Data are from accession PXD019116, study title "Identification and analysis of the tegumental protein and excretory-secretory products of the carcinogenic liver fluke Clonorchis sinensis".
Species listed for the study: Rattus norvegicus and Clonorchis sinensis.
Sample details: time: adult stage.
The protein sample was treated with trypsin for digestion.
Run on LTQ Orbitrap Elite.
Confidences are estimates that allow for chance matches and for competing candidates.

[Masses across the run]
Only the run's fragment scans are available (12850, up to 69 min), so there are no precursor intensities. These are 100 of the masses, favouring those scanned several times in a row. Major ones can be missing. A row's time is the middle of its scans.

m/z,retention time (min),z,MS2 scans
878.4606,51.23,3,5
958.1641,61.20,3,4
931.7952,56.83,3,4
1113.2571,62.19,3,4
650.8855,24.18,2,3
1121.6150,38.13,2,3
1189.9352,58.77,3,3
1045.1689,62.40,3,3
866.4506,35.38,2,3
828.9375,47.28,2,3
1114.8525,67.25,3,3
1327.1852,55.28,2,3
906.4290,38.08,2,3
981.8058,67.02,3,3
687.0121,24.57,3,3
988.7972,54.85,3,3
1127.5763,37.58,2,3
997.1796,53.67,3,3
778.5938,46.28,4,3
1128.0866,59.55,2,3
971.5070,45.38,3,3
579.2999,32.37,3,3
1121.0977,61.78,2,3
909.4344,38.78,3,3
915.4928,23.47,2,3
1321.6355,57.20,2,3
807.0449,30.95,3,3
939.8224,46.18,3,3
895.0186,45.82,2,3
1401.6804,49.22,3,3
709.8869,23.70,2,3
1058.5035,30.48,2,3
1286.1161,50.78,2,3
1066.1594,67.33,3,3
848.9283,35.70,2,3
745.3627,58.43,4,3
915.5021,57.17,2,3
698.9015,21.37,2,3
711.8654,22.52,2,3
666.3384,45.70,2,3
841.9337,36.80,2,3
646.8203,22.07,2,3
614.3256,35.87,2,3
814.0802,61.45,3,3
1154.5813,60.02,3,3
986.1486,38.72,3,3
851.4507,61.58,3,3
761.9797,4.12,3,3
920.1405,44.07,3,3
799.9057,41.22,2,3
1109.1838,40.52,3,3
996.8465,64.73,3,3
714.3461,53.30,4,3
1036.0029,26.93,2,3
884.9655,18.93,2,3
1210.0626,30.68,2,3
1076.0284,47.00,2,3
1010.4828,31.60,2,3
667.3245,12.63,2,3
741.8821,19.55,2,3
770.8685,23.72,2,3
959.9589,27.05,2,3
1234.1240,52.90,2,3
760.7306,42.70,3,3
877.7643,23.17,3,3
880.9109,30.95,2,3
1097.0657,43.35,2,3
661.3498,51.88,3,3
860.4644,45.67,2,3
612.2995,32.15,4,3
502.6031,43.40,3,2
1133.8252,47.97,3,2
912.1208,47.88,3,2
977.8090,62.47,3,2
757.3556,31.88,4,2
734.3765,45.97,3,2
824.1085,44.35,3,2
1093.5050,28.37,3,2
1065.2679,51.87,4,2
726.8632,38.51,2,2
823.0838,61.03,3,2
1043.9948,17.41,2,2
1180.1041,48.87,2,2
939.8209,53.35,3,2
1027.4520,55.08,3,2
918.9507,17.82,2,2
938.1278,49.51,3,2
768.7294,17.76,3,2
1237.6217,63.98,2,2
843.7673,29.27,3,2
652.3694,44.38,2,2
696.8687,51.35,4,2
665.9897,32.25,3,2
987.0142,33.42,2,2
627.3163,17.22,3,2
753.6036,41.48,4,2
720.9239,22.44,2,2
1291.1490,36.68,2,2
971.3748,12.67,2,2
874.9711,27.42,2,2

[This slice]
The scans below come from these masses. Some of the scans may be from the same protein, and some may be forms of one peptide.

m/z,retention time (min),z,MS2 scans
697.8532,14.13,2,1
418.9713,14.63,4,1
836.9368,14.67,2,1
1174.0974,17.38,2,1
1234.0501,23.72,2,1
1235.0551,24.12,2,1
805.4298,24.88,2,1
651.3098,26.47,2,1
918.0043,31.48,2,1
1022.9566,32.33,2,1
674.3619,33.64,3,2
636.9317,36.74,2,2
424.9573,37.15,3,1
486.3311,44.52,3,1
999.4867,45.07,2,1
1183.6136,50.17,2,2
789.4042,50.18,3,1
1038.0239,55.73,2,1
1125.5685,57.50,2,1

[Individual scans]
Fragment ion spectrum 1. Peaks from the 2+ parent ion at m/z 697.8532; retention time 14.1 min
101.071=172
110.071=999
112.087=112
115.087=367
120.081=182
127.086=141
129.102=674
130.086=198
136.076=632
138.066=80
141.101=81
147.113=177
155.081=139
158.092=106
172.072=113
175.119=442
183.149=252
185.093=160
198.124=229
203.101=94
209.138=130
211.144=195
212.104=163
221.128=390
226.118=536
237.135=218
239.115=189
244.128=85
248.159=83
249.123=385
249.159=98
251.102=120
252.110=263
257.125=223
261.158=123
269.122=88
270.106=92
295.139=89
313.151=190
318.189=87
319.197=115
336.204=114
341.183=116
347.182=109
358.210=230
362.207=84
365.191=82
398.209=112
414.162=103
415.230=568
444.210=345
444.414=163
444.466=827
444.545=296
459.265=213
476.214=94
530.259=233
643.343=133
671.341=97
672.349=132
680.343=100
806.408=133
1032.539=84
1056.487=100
Interpreted peaks:
y1 +K: 147.11
y2 +N: 261.16
y3 +P: 358.21
y4 +G: 415.23
y5 +D: 530.26
y6 +I: 643.34
y7 +Y: 806.41
y9 +SY: 1056.49
b2 +IP: 211.14
y1-18: 129.10
y1-17: 130.09
y2-17: 244.13
y3-17: 341.18
y4-17: 398.21
a2: 183.15
int. PQS-18: 295.14
int. PQS: 313.15
int. PQSY: 476.21
Imm-Q: 101.07
Imm-Y: 136.08
Interpretation: IPQSYYIDGPNK (confident, 99%)
Protein: Myoferlin (CSKR_201251, A0A8T1MNR8)

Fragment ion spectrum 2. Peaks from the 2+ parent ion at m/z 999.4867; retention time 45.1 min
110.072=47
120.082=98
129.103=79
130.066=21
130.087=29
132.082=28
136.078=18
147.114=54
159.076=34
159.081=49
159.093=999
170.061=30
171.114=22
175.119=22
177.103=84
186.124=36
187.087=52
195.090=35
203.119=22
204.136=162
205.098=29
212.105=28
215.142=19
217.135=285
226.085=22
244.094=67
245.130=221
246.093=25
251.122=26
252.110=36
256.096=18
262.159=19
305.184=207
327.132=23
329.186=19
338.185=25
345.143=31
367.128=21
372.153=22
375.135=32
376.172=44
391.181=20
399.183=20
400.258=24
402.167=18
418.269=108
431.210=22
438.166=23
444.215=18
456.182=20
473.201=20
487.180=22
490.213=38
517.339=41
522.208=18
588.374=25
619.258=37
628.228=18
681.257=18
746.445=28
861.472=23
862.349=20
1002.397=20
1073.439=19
Interpreted peaks:
y1 +K: 147.11
y2 +G: 204.14
y3 +T: 305.18
y4 +L: 418.27
y5 +V: 517.34
y6 +A: 588.37
y8 +GT: 746.45
y9 +D: 861.47
b2 +GF: 205.10
b3 +W: 391.18
y1-18: 129.10
y1-17: 130.09
y2-18: 186.12
y4-18: 400.26
b2-18: 187.09
a2: 177.10
int. GT: 159.08
int. AV: 171.11
int. LT: 215.14
int. PF-28: 217.14
int. NE-18: 226.09
int. NE: 244.09
int. PF: 245.13
int. MN: 246.09
int. GTAV: 329.19
int. DGTA: 345.14
int. NEQ: 372.15
int. MNE: 375.14
int. PFM: 376.17
int. QDGT: 402.17
int. FWP: 431.21
int. NEQD: 487.18
int. PFMN: 490.21
int. FMNE: 522.21
int. PFMNE: 619.26
Imm-F: 120.08
Imm-W: 159.09
Interpretation: GFWPFMNEQDGTAVLTGK (confident, 99%)
Protein: Myoferlin (CSKR_201251, A0A8T1MNR8)

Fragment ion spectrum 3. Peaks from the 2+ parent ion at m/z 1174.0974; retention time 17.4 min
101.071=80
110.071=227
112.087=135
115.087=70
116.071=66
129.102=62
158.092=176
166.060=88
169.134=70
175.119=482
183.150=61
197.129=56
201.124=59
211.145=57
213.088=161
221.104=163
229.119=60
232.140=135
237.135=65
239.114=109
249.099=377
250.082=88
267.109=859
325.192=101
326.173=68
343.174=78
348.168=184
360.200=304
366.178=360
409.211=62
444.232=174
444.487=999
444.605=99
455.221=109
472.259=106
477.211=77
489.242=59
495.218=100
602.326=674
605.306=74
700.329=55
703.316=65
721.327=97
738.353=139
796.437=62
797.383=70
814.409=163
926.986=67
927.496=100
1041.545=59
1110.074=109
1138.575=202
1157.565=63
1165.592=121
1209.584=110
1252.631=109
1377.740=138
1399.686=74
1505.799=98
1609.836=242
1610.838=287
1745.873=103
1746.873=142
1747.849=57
Interpreted peaks:
y1 +R: 175.12
y2 +G: 232.14
y3 +Q: 360.20
y4 +E: 489.24
y5 +L: 602.33
y7 +PD: 814.41
y9 +VQ: 1041.55
y10 +P: 1138.58
y11 +N: 1252.63
y12 +F: 1399.69
y14 +PL: 1609.84
y16(2+) +SR: 926.99
b2 +EH: 267.11
b3 +V: 366.18
b4 +E: 495.22
b6 +SR: 738.35
b10(2+): 605.31
b15: 1745.87
y1-17: 158.09
y3-17: 343.17
y6-17: 700.33
y7-17: 797.38
b2-18: 249.10
b3-18: 348.17
b4-18: 477.21
b6-17: 721.33
a2: 239.11
precursor-17(2+): 1165.59
int. PV-28: 169.13
int. PL-28: 183.15
int. PV: 197.13
int. VE-28: 201.12
int. PL: 211.15
int. PD: 213.09
int. VE: 229.12
int. HV: 237.14
int. PDL: 326.17
int. PLFN: 472.26
Imm-Q: 101.07
Imm-H: 110.07
Imm-R-17: 112.09
y14 M+1: 1610.84
b15 M+1: 1746.87
Interpretation: EHVESRPLFNPVQPDLEQGR (confident, 99%)
Protein: Myoferlin (CSKR_201251, A0A8T1MNR8)

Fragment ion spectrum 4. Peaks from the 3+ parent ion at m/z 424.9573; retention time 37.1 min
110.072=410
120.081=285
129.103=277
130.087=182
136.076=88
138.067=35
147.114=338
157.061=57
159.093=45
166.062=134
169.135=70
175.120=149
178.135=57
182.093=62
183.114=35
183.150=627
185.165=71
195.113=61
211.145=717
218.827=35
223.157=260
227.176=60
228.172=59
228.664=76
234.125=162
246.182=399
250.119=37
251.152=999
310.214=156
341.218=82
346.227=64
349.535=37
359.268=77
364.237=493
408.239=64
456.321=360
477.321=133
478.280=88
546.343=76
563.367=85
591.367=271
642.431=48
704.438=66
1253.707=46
Interpreted peaks:
y1 +K: 147.11
y2 +V: 246.18
y3 +L: 359.27
y4 +P: 456.32
y4(2+): 228.66
b2 +LH: 251.15
b3 +I: 364.24
b4 +L: 477.32
b5 +N: 591.37
y1-18: 129.10
y1-17: 130.09
y2-18: 228.17
b3-18: 346.23
a2: 223.16
a5: 563.37
int. LP-28: 183.15
int. LP: 211.15
int. IL: 227.18
int. PLV: 310.21
int. ILN: 341.22
int. HILN: 478.28
Imm-H: 110.07
Interpretation: LHILNILPLVK (confident, 99%)
Protein: Myoferlin (CSKR_201251, A0A8T1MNR8)

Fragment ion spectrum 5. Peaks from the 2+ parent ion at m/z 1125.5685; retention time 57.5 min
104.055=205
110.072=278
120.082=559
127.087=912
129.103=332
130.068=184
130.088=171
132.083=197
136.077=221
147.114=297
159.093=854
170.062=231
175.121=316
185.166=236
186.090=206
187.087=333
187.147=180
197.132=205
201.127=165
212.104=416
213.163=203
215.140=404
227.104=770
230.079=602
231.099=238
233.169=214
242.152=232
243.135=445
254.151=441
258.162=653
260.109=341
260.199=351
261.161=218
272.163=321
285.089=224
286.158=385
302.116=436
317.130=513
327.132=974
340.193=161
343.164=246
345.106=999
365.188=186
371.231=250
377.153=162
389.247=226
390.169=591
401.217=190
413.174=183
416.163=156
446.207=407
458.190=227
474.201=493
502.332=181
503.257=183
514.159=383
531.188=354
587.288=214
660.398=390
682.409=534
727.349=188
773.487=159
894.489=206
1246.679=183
Interpreted peaks:
y1 +K: 147.11
y2 +L: 260.20
y3 +E: 389.25
y4 +L: 502.33
y6 +GT: 660.40
y7 +L: 773.49
y11: 1246.68
b2 +VW: 286.16
y1-18: 129.10
y1-17: 130.09
y3-18: 371.23
a2: 258.16
int. LGT-18: 254.15
int. LGT: 272.16
int. PND: 327.13
int. NDL: 343.16
int. DND: 345.11
int. WDN: 416.16
int. DNDL: 458.19
int. PNDF: 474.20
int. WDND: 531.19
int. PNDFL: 587.29
Imm-F: 120.08
Imm-W: 159.09
Interpretation: VWDNDLFNPNDFLGTLELK (probable, 90%)
Protein: Myoferlin (CSKR_201251, A0A8T1MNR8)

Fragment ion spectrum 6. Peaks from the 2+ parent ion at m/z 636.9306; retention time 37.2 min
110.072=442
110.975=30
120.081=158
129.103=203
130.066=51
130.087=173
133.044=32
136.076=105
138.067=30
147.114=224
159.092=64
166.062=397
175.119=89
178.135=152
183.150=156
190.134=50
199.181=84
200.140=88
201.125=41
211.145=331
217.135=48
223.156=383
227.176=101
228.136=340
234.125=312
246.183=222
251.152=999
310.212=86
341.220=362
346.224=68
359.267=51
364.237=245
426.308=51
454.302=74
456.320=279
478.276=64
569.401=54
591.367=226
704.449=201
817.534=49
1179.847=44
The same neutral mass as scan 4, in a different charge state and at about the same time. The peaks in common include that scan's b2, b3, b5, y1, y2, y3 and y4.
Interpreted peaks:
y1 +K: 147.11
y2 +V: 246.18
y3 +L: 359.27
y4 +P: 456.32
y5 +L: 569.40
b2 +LH: 251.15
b3 +I: 364.24
b5 +LN: 591.37
b6 +I: 704.45
b7 +L: 817.53
y1-18: 129.10
y1-17: 130.09
b3-18: 346.22
a2: 223.16
int. LP-28: 183.15
int. IL-28: 199.18
int. LN-28: 200.14
int. LP: 211.15
int. IL: 227.18
int. LN: 228.14
int. PLV: 310.21
int. ILN: 341.22
int. ILNI: 454.30
Imm-H: 110.07
Interpretation: LHILNILPLVK (confident, 99%)
Protein: Myoferlin (CSKR_201251, A0A8T1MNR8)

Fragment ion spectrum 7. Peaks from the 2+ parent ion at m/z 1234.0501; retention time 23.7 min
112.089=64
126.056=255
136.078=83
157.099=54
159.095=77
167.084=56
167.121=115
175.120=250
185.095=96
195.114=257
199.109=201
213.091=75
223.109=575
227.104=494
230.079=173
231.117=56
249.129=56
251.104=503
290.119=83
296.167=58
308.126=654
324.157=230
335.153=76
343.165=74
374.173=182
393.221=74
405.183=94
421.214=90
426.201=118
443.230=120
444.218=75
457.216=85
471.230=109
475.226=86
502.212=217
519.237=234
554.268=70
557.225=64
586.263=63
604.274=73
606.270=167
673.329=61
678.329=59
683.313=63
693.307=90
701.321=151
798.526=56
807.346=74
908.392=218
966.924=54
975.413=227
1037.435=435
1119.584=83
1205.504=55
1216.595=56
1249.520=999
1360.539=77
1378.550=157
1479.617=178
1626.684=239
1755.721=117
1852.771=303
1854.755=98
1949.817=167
Interpreted peaks:
y1 +R: 175.12
y2 +C(cam): 335.15
y4 +PS: 519.24
y5 +S: 606.27
y6 +S: 693.31
y7 +N: 807.35
y8 +T: 908.39
y9 +E: 1037.44
y11 +PD: 1249.52
y12 +E: 1378.55
y13 +T: 1479.62
y14 +F: 1626.68
y15 +E: 1755.72
y16 +P: 1852.77
y17 +P: 1949.82
y17(2+): 975.41
b2 +SY: 251.10
b3 +G: 308.13
b4 +L: 421.21
y4-17: 502.21
y12-18: 1360.54
b3-18: 290.12
a2: 223.11
int. SP-28: 157.10
int. SP-18: 167.08
int. SP: 185.10
int. PP: 195.11
int. PE-28: 199.11
int. PE: 227.10
int. PPE: 324.16
int. PEF: 374.17
int. PPEF: 471.23
int. PDETN: 557.23
int. PPEFTE: 701.32
Imm-R-17: 112.09
Imm-Y: 136.08
Interpretation: SYGLPPPEFTEPDETNSSPSC(cam)R (confident, 99%)
Protein: Myoferlin (CSKR_201251, A0A8T1MNR8)

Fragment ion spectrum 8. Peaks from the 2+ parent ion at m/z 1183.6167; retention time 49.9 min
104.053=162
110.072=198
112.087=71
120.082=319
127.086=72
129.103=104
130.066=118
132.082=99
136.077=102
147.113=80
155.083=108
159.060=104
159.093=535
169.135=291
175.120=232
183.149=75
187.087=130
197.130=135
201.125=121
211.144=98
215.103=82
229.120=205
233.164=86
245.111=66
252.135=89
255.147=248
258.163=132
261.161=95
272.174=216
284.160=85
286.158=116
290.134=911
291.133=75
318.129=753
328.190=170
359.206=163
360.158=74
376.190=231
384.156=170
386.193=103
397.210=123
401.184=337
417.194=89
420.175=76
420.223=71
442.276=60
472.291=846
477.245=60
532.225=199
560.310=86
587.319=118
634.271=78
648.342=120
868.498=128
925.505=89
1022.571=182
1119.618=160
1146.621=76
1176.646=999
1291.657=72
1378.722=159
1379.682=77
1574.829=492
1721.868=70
Interpreted peaks:
y1 +R: 175.12
y2 +P: 272.17
y3 +S: 359.21
y4 +I: 472.29
y5 +D: 587.32
y8 +PAI: 868.50
y9 +G: 925.51
y10 +P: 1022.57
y11 +P: 1119.62
y11(2+): 560.31
y12 +G: 1176.65
y13 +D: 1291.66
y14 +S: 1378.72
y16 +PV: 1574.83
y17 +F: 1721.87
b2 +MW: 318.13
b3 +V: 417.19
b4 +D: 532.23
y2-17: 255.15
a2: 290.13
int. GP-28: 127.09
int. GP: 155.08
int. PV-28: 169.14
int. PV: 197.13
int. IS: 201.13
int. VD: 215.10
int. DL: 229.12
int. LF-28: 233.16
int. GPP: 252.14
int. WV-28: 258.16
int. LF: 261.16
int. PVS: 284.16
int. WV: 286.16
int. VDL: 328.19
int. DLF: 376.19
int. PAID: 397.21
int. WVD: 401.18
Imm-M: 104.05
Imm-R-17: 112.09
Imm-F: 120.08
Imm-W: 159.09
Interpretation: MWVDLFPVSDGPPGPAIDISPR (confident, 99%)
Protein: Myoferlin (CSKR_201251, A0A8T1MNR8)

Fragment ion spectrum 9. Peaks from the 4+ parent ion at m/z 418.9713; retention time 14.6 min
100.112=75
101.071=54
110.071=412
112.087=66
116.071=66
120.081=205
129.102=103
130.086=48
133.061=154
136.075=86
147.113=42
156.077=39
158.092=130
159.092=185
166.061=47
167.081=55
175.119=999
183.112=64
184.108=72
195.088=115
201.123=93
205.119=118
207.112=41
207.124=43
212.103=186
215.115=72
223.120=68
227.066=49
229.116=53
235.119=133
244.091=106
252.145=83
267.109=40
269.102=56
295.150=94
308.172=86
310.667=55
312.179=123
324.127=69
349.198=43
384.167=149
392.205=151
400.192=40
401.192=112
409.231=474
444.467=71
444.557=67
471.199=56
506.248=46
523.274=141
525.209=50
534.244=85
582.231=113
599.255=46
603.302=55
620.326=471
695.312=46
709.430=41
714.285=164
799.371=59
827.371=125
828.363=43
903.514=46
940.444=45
Interpreted peaks:
y1 +R: 175.12
y2 +H: 312.18
y3 +P: 409.23
y3(2+): 205.12
y4 +N: 523.27
y5 +P: 620.33
y5(2+): 310.67
y8 +GLI: 903.51
b2 +LD: 229.12
b7: 827.37
b8 +L: 940.44
y1-17: 158.09
y2-17: 295.15
y3-17: 392.21
y4-17: 506.25
y5-17: 603.30
a2: 201.12
a7: 799.37
int. PN-28: 184.11
int. HG: 195.09
int. PH-28: 207.12
int. PN: 212.10
int. PH: 235.12
int. DQ: 244.09
int. EH: 267.11
int. HGL: 308.17
int. EHG: 324.13
int. FEHG: 471.20
Imm-Q: 101.07
Imm-H: 110.07
Imm-R-17: 112.09
Imm-F: 120.08
Interpretation: LDQFEHGLIPNPHR (confident, 99%)
Protein: Myoferlin (CSKR_201251, A0A8T1MNR8)

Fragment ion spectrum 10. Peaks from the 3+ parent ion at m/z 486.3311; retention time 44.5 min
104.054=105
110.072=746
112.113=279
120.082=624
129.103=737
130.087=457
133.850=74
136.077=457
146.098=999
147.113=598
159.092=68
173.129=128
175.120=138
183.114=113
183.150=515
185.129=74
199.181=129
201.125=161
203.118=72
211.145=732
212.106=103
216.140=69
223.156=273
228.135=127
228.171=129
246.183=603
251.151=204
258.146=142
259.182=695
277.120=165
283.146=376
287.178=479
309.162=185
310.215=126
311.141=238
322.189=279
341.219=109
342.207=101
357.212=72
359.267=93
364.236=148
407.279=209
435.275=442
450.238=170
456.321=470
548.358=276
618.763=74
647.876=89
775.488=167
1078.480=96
Against scan 4, the neutral mass is about 184.12 Da heavier. Recurring here: that scan's y1, y2, y3 and y4. Shifted by that mass: scan 4's b2 to 435.28 (b4 here), b3 to 548.36 (b5 here), b5 to 775.49 (b7 here).
Interpreted peaks:
y1 +K: 147.11
y2 +V: 246.18
y3 +L: 359.27
y4 +P: 456.32
b2 +LA: 185.13
b4 +LH: 435.28
b5 +I: 548.36
b7 +LN: 775.49
y1-18: 129.10
y1-17: 130.09
y2-18: 228.17
a4: 407.28
int. PLV: 310.22
int. ALH: 322.19
int. ILN: 341.22
int. LHI: 364.24
Imm-H: 110.07
Interpretation: LALHILNILPLVK (confident, 99%)
Protein: Myoferlin (CSKR_201251, A0A8T1MNR8)

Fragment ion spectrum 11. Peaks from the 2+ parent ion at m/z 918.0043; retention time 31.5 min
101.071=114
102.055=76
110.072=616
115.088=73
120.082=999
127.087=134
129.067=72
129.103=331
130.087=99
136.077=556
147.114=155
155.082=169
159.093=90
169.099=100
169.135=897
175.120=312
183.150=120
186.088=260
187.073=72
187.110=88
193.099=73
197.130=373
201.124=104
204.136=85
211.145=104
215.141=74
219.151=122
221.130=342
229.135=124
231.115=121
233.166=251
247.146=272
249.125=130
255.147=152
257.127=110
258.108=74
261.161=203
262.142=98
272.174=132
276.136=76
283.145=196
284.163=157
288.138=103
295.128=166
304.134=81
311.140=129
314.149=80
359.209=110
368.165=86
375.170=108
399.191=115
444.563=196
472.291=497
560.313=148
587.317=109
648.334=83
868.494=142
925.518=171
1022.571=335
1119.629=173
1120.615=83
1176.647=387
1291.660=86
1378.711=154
Relative to scan 8, the neutral mass is about 531.22 Da lighter. The peaks in common include scan 8's y8, y9, y10, y11, y11(2+), y12, y13 and y14.
Interpreted peaks:
y1 +R: 175.12
y2 +P: 272.17
y3 +S: 359.21
y4 +I: 472.29
y5 +D: 587.32
y8 +PAI: 868.49
y9 +G: 925.52
y10 +P: 1022.57
y11 +P: 1119.63
y11(2+): 560.31
y12 +G: 1176.65
y13 +D: 1291.66
y14 +S: 1378.71
b2 +LF: 261.16
y2-17: 255.15
a2: 233.17
int. PVS: 284.16
int. PVSD: 399.19
Imm-F: 120.08
Interpretation: LFPVSDGPPGPAIDISPR (confident, 99%)
Protein: Myoferlin (CSKR_201251, A0A8T1MNR8)

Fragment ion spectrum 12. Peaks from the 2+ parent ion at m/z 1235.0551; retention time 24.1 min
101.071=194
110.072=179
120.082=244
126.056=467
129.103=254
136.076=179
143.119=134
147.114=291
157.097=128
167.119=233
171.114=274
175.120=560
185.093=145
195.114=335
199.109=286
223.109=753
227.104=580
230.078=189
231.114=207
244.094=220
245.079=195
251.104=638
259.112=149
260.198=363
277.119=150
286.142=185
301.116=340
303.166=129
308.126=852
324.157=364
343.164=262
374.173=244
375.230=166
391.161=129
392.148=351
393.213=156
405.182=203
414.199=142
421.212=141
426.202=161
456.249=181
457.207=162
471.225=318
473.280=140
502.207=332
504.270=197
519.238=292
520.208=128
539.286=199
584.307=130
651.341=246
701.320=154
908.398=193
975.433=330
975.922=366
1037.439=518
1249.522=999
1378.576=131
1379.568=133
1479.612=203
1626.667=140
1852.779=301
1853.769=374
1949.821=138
Interpreted peaks:
y1 +R: 175.12
y4 +PSC(cam): 519.24
y8: 908.40
y9 +E: 1037.44
y11 +PD: 1249.52
y13 +TE: 1479.61
y14 +F: 1626.67
y16 +PE: 1852.78
y17 +P: 1949.82
b2 +SY: 251.10
b3 +G: 308.13
b4 +L: 421.21
y4-17: 502.21
a2: 223.11
a4: 393.21
int. PPE: 324.16
int. PEF: 374.17
int. PPEF: 471.23
int. PPEFTE: 701.32
Imm-F: 120.08
Imm-Y: 136.08
y16 M+1: 1853.77
Interpretation: SYGLPPPEFTEPDETNSSPSC(cam)R selected as M+2 (confident, 99%)
Protein: Myoferlin (CSKR_201251, A0A8T1MNR8)

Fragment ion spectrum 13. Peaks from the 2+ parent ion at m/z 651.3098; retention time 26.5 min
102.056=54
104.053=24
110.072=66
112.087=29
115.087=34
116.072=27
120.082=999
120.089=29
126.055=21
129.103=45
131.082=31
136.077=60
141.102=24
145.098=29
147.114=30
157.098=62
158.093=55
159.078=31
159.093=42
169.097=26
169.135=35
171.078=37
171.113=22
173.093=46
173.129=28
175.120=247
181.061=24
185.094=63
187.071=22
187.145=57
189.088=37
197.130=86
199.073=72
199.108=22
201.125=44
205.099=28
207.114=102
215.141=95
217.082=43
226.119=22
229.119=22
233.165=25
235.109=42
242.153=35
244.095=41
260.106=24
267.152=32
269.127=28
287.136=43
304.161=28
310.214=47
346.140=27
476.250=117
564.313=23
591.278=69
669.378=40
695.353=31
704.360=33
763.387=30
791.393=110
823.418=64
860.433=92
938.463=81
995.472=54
Interpreted peaks:
y1 +R: 175.12
y2 +E: 304.16
y4 +AT: 476.25
y5 +D: 591.28
y6 +L: 704.36
y7 +S: 791.39
y8 +F: 938.46
b2 +ES: 217.08
y1-17: 158.09
y2-17: 287.14
b2-18: 199.07
b3-18: 346.14
a1: 102.06
a2: 189.09
int. AT-28: 145.10
int. DA-28: 159.08
int. AT: 173.09
int. SL-28: 173.13
int. DA: 187.07
int. SL: 201.13
int. SF-28: 207.11
int. LD: 229.12
int. SF: 235.11
Imm-R-17: 112.09
Imm-F: 120.08
Interpretation: ESFFSLDATER (confident, 99%)
Protein: Myoferlin (CSKR_201251, A0A8T1MNR8)

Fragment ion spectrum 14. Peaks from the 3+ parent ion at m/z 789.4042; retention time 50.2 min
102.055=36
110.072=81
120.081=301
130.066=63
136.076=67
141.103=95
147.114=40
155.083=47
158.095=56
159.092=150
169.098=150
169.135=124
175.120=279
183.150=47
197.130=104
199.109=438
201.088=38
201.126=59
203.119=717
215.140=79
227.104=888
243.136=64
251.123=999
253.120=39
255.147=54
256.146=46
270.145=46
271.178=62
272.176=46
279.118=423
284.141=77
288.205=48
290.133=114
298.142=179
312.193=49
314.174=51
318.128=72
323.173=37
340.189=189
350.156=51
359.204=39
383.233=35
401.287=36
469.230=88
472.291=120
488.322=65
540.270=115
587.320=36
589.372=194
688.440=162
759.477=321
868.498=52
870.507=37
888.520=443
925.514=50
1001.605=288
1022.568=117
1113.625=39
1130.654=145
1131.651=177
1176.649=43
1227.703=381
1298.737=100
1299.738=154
Same neutral mass as scan 8, in a different charge state and at about the same time. The peaks in common include that scan's y2, y3, y4, y5, y8, y9, y10 and y12.
Interpreted peaks:
y1 +R: 175.12
y2 +P: 272.18
y3 +S: 359.20
y4 +I: 472.29
y5 +D: 587.32
y8 +PAI: 868.50
y9 +G: 925.51
y10 +P: 1022.57
y12 +GP: 1176.65
b2 +MW: 318.13
y1-17: 158.10
y2-17: 255.15
a2: 290.13
Imm-F: 120.08
Imm-W: 159.09
Interpretation: MWVDLFPVSDGPPGPAIDISPR (probable, 90%)
Protein: Myoferlin (CSKR_201251, A0A8T1MNR8)

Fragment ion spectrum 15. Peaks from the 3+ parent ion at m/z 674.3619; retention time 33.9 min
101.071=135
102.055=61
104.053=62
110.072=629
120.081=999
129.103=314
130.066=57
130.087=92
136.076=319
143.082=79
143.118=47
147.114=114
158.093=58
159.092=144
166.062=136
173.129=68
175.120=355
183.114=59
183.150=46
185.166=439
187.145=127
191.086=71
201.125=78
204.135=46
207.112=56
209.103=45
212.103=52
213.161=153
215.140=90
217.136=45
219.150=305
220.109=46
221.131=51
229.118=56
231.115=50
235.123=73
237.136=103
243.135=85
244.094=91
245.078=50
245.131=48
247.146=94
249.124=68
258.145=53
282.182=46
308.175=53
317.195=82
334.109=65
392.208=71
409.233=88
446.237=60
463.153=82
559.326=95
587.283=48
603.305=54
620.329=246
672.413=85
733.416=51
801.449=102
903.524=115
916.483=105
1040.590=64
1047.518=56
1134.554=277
Interpreted peaks:
y1 +R: 175.12
y3 +PH: 409.23
y5 +PN: 620.33
y6 +I: 733.42
y8 +GL: 903.52
y9 +H: 1040.59
b2 +VF: 247.15
y1-17: 158.09
y3-17: 392.21
y5-17: 603.31
a2: 219.15
int. HGL: 308.18
Imm-Q: 101.07
Imm-E: 102.06
Imm-H: 110.07
Imm-F: 120.08
Interpretation: VFTLDQFEHGLIPNPHR selected as M+1 (probable, 85%)
Protein: Myoferlin (CSKR_201251, A0A8T1MNR8)

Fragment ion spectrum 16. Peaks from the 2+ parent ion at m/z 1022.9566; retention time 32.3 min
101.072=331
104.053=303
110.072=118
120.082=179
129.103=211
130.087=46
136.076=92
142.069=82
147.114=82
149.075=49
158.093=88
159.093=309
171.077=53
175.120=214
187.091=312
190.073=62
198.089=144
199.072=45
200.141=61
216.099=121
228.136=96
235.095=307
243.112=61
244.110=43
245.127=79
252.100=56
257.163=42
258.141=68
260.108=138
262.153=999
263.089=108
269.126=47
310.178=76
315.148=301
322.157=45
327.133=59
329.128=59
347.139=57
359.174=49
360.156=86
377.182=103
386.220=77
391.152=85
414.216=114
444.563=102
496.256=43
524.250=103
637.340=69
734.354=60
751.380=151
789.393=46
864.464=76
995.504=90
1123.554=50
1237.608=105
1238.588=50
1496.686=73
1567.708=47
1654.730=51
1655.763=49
Interpreted peaks:
y1 +R: 175.12
y2 +S: 262.15
y3 +D: 377.18
y4 +F: 524.25
y5 +L: 637.34
y6 +N: 751.38
y7 +I: 864.46
y8 +M: 995.50
y9 +Q: 1123.55
y10 +N: 1237.61
y13 +GSD: 1496.69
y14 +A: 1567.71
y15 +S: 1654.73
b2 +MM: 263.09
b3 +Q: 391.15
y1-17: 158.09
y2-17: 245.13
y3-18: 359.17
y3-17: 360.16
y6-17: 734.35
a2: 235.10
int. QS-18: 198.09
int. IN-28: 200.14
int. QS: 216.10
int. IN: 228.14
int. NQ: 243.11
int. MQ: 260.11
int. MQS-18: 329.13
int. MQS: 347.14
Imm-Q: 101.07
Imm-M: 104.05
Imm-F: 120.08
Interpretation: MMQSAGSDNQMINLFDSR (confident, 99%)
Protein: Myoferlin (CSKR_201251, A0A8T1MNR8)

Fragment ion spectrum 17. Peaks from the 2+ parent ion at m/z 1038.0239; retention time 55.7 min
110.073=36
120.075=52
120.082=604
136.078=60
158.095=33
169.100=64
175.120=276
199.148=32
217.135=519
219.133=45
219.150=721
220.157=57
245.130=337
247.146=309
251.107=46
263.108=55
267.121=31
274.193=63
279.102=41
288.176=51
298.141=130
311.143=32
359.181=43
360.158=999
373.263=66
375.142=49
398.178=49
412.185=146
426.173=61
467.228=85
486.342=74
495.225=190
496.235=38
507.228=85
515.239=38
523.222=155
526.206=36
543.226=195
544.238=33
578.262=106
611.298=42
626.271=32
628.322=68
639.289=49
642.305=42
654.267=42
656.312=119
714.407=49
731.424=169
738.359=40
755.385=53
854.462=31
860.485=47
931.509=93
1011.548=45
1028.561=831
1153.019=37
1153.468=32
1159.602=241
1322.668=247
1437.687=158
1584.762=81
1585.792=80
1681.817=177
Interpreted peaks:
y1 +R: 175.12
y4 +LVV: 486.34
y6 +NM: 731.42
y8 +AE: 931.51
y9 +P: 1028.56
y10 +M: 1159.60
y11 +Y: 1322.67
y12 +D: 1437.69
y13 +F: 1584.76
y14 +P: 1681.82
b2 +FV: 247.15
y1-17: 158.10
y6-17: 714.41
a2: 219.15
int. FP-28: 217.14
int. FP: 245.13
int. PAE: 298.14
int. PFD: 360.16
int. PAEN: 412.19
int. FPFD: 507.23
int. PFDY: 523.22
int. PAENM: 543.23
int. PFDYM: 654.27
int. PAENML: 656.31
Imm-F: 120.08
Imm-Y: 136.08
Interpretation: FVFPFDYMPAENMLVVR (confident, 99%)
Protein: Myoferlin (CSKR_201251, A0A8T1MNR8)

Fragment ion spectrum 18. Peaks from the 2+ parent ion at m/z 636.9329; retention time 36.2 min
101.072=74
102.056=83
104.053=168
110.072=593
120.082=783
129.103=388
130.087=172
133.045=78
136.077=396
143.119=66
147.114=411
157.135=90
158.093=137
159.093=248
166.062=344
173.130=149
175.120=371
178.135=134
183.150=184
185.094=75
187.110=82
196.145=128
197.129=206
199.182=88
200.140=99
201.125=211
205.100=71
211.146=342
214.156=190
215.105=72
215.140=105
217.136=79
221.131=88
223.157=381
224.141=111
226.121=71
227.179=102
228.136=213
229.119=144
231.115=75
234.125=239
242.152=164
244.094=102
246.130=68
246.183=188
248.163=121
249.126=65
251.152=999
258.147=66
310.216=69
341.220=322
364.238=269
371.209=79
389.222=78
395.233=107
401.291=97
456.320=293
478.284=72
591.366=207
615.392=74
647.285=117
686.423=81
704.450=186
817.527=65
Same neutral mass as scan 4, in a different charge state. The peaks in common include that scan's b2, b3, b5, y1, y2 and y4.
Interpreted peaks:
y1 +K: 147.11
y2 +V: 246.18
y4 +PL: 456.32
b2 +LH: 251.15
b3 +I: 364.24
b5 +LN: 591.37
b6 +I: 704.45
b7 +L: 817.53
y1-18: 129.10
y1-17: 130.09
a2: 223.16
int. PLV: 310.22
int. ILN: 341.22
int. HILN: 478.28
Imm-H: 110.07
Interpretation: LHILNILPLVK (confident, 99%)
Protein: Myoferlin (CSKR_201251, A0A8T1MNR8)

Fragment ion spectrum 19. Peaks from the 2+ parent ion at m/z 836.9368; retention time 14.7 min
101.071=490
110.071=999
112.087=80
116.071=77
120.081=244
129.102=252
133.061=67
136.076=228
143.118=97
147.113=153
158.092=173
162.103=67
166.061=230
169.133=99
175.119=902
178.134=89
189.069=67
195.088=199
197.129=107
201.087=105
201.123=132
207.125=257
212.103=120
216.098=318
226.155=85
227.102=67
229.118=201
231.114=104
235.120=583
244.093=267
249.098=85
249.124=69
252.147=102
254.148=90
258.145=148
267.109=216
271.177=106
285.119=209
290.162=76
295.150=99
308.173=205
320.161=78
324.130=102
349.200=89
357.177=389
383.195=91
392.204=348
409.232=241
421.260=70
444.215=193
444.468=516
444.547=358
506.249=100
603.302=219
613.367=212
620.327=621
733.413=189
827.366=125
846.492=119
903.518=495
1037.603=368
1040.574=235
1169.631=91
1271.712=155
The same neutral mass as scan 9, at another charge and at about the same time. Shared peaks include scan 9's b2, b7, y1, y3, y5 and y8.
Interpreted peaks:
y1 +R: 175.12
y3 +PH: 409.23
y5 +PN: 620.33
y6 +I: 733.41
y7 +L: 846.49
y8 +G: 903.52
y9 +H: 1040.57
y10 +E: 1169.63
b2 +LD: 229.12
b3 +Q: 357.18
b7: 827.37
y1-17: 158.09
y2-17: 295.15
y3-17: 392.20
y4-17: 506.25
y5-17: 603.30
a2: 201.12
int. HG: 195.09
int. PH-28: 207.13
int. PN: 212.10
int. DQ-28: 216.10
int. PH: 235.12
int. DQ: 244.09
int. EH-18: 249.10
int. EH: 267.11
int. HGL: 308.17
int. EHG: 324.13
Imm-Q: 101.07
Imm-H: 110.07
Imm-R-17: 112.09
Imm-F: 120.08
Interpretation: LDQFEHGLIPNPHR (confident, 99%)
Protein: Myoferlin (CSKR_201251, A0A8T1MNR8)

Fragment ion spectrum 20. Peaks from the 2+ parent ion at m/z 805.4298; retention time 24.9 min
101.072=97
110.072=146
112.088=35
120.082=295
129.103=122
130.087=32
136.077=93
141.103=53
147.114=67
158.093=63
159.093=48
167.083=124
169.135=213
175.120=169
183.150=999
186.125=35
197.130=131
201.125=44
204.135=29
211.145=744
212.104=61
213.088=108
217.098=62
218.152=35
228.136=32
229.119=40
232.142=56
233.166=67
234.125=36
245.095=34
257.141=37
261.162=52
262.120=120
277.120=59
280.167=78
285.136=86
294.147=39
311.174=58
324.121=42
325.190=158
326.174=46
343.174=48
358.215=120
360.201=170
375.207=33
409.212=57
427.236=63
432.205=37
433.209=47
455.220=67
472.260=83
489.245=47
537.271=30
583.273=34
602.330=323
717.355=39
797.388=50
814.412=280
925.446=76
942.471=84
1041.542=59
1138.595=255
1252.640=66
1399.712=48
Compared with scan 3, the neutral mass is about 737.34 Da lighter. Recurring here: scan 3's y3, y4, y5, y7, y9, y10, y11 and y12.
Interpreted peaks:
y1 +R: 175.12
y2 +G: 232.14
y3 +Q: 360.20
y4 +E: 489.25
y5 +L: 602.33
y6 +D: 717.36
y7 +P: 814.41
y8 +Q: 942.47
y9 +V: 1041.54
y10 +P: 1138.60
y11 +N: 1252.64
y12 +F: 1399.71
b2 +PL: 211.15
b3 +F: 358.22
b4 +N: 472.26
y1-17: 158.09
y3-17: 343.17
y7-17: 797.39
y8-17: 925.45
a2: 183.15
int. PV-28: 169.14
int. PV: 197.13
int. DL-28: 201.13
int. NP: 212.10
int. PD: 213.09
int. VQ: 228.14
int. DL: 229.12
int. LF-28: 233.17
int. FN-28: 234.13
int. LF: 261.16
int. FN: 262.12
int. NPV: 311.17
int. PVQ: 325.19
int. PDL: 326.17
int. LFN: 375.21
int. PDLE: 455.22
int. PVQPD: 537.27
int. PDLEQ: 583.27
Imm-Q: 101.07
Imm-R-17: 112.09
Imm-F: 120.08
Interpretation: PLFNPVQPDLEQGR (confident, 99%)
Protein: Myoferlin (CSKR_201251, A0A8T1MNR8)

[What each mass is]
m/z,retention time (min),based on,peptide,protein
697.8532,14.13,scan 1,IPQSYYIDGPNK,Myoferlin (A0A8T1MNR8)
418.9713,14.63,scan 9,LDQFEHGLIPNPHR,Myoferlin (A0A8T1MNR8)
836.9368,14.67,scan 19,LDQFEHGLIPNPHR,Myoferlin (A0A8T1MNR8)
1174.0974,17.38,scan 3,EHVESRPLFNPVQPDLEQGR,Myoferlin (A0A8T1MNR8)
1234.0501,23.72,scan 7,SYGLPPPEFTEPDETNSSPSC(cam)R,Myoferlin (A0A8T1MNR8)
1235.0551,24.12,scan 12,SYGLPPPEFTEPDETNSSPSC(cam)R selected as M+2,Myoferlin (A0A8T1MNR8)
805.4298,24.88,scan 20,PLFNPVQPDLEQGR,Myoferlin (A0A8T1MNR8)
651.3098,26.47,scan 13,ESFFSLDATER,Myoferlin (A0A8T1MNR8)
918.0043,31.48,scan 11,LFPVSDGPPGPAIDISPR,Myoferlin (A0A8T1MNR8)
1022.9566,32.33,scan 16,MMQSAGSDNQMINLFDSR,Myoferlin (A0A8T1MNR8)
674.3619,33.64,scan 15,VFTLDQFEHGLIPNPHR selected as M+1,Myoferlin (A0A8T1MNR8)
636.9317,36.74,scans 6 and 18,LHILNILPLVK,Myoferlin (A0A8T1MNR8)
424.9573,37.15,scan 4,LHILNILPLVK,Myoferlin (A0A8T1MNR8)
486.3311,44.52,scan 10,LALHILNILPLVK,Myoferlin (A0A8T1MNR8)
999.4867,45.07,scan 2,GFWPFMNEQDGTAVLTGK,Myoferlin (A0A8T1MNR8)
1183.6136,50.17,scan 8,MWVDLFPVSDGPPGPAIDISPR,Myoferlin (A0A8T1MNR8)
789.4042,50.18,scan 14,MWVDLFPVSDGPPGPAIDISPR,Myoferlin (A0A8T1MNR8)
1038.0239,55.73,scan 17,FVFPFDYMPAENMLVVR,Myoferlin (A0A8T1MNR8)
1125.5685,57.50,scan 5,VWDNDLFNPNDFLGTLELK,Myoferlin (A0A8T1MNR8)

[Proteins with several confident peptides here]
- Scans 1, 2, 3, 4, 5, 6, 7, 8, 9, 10, 11, 12, 13, 14, 15, 16, 17, 18, 19 and 20: 15 peptides of Myoferlin (CSKR_201251, A0A8T1MNR8). These scans cover residues 1656-1667, 1684-1705, 1710-1726, 1733-1765, 1768-1789, 1853-1869, 1872-1882, 1892-1910, 1928-1945 and 1949-1966 of its 2060 residues.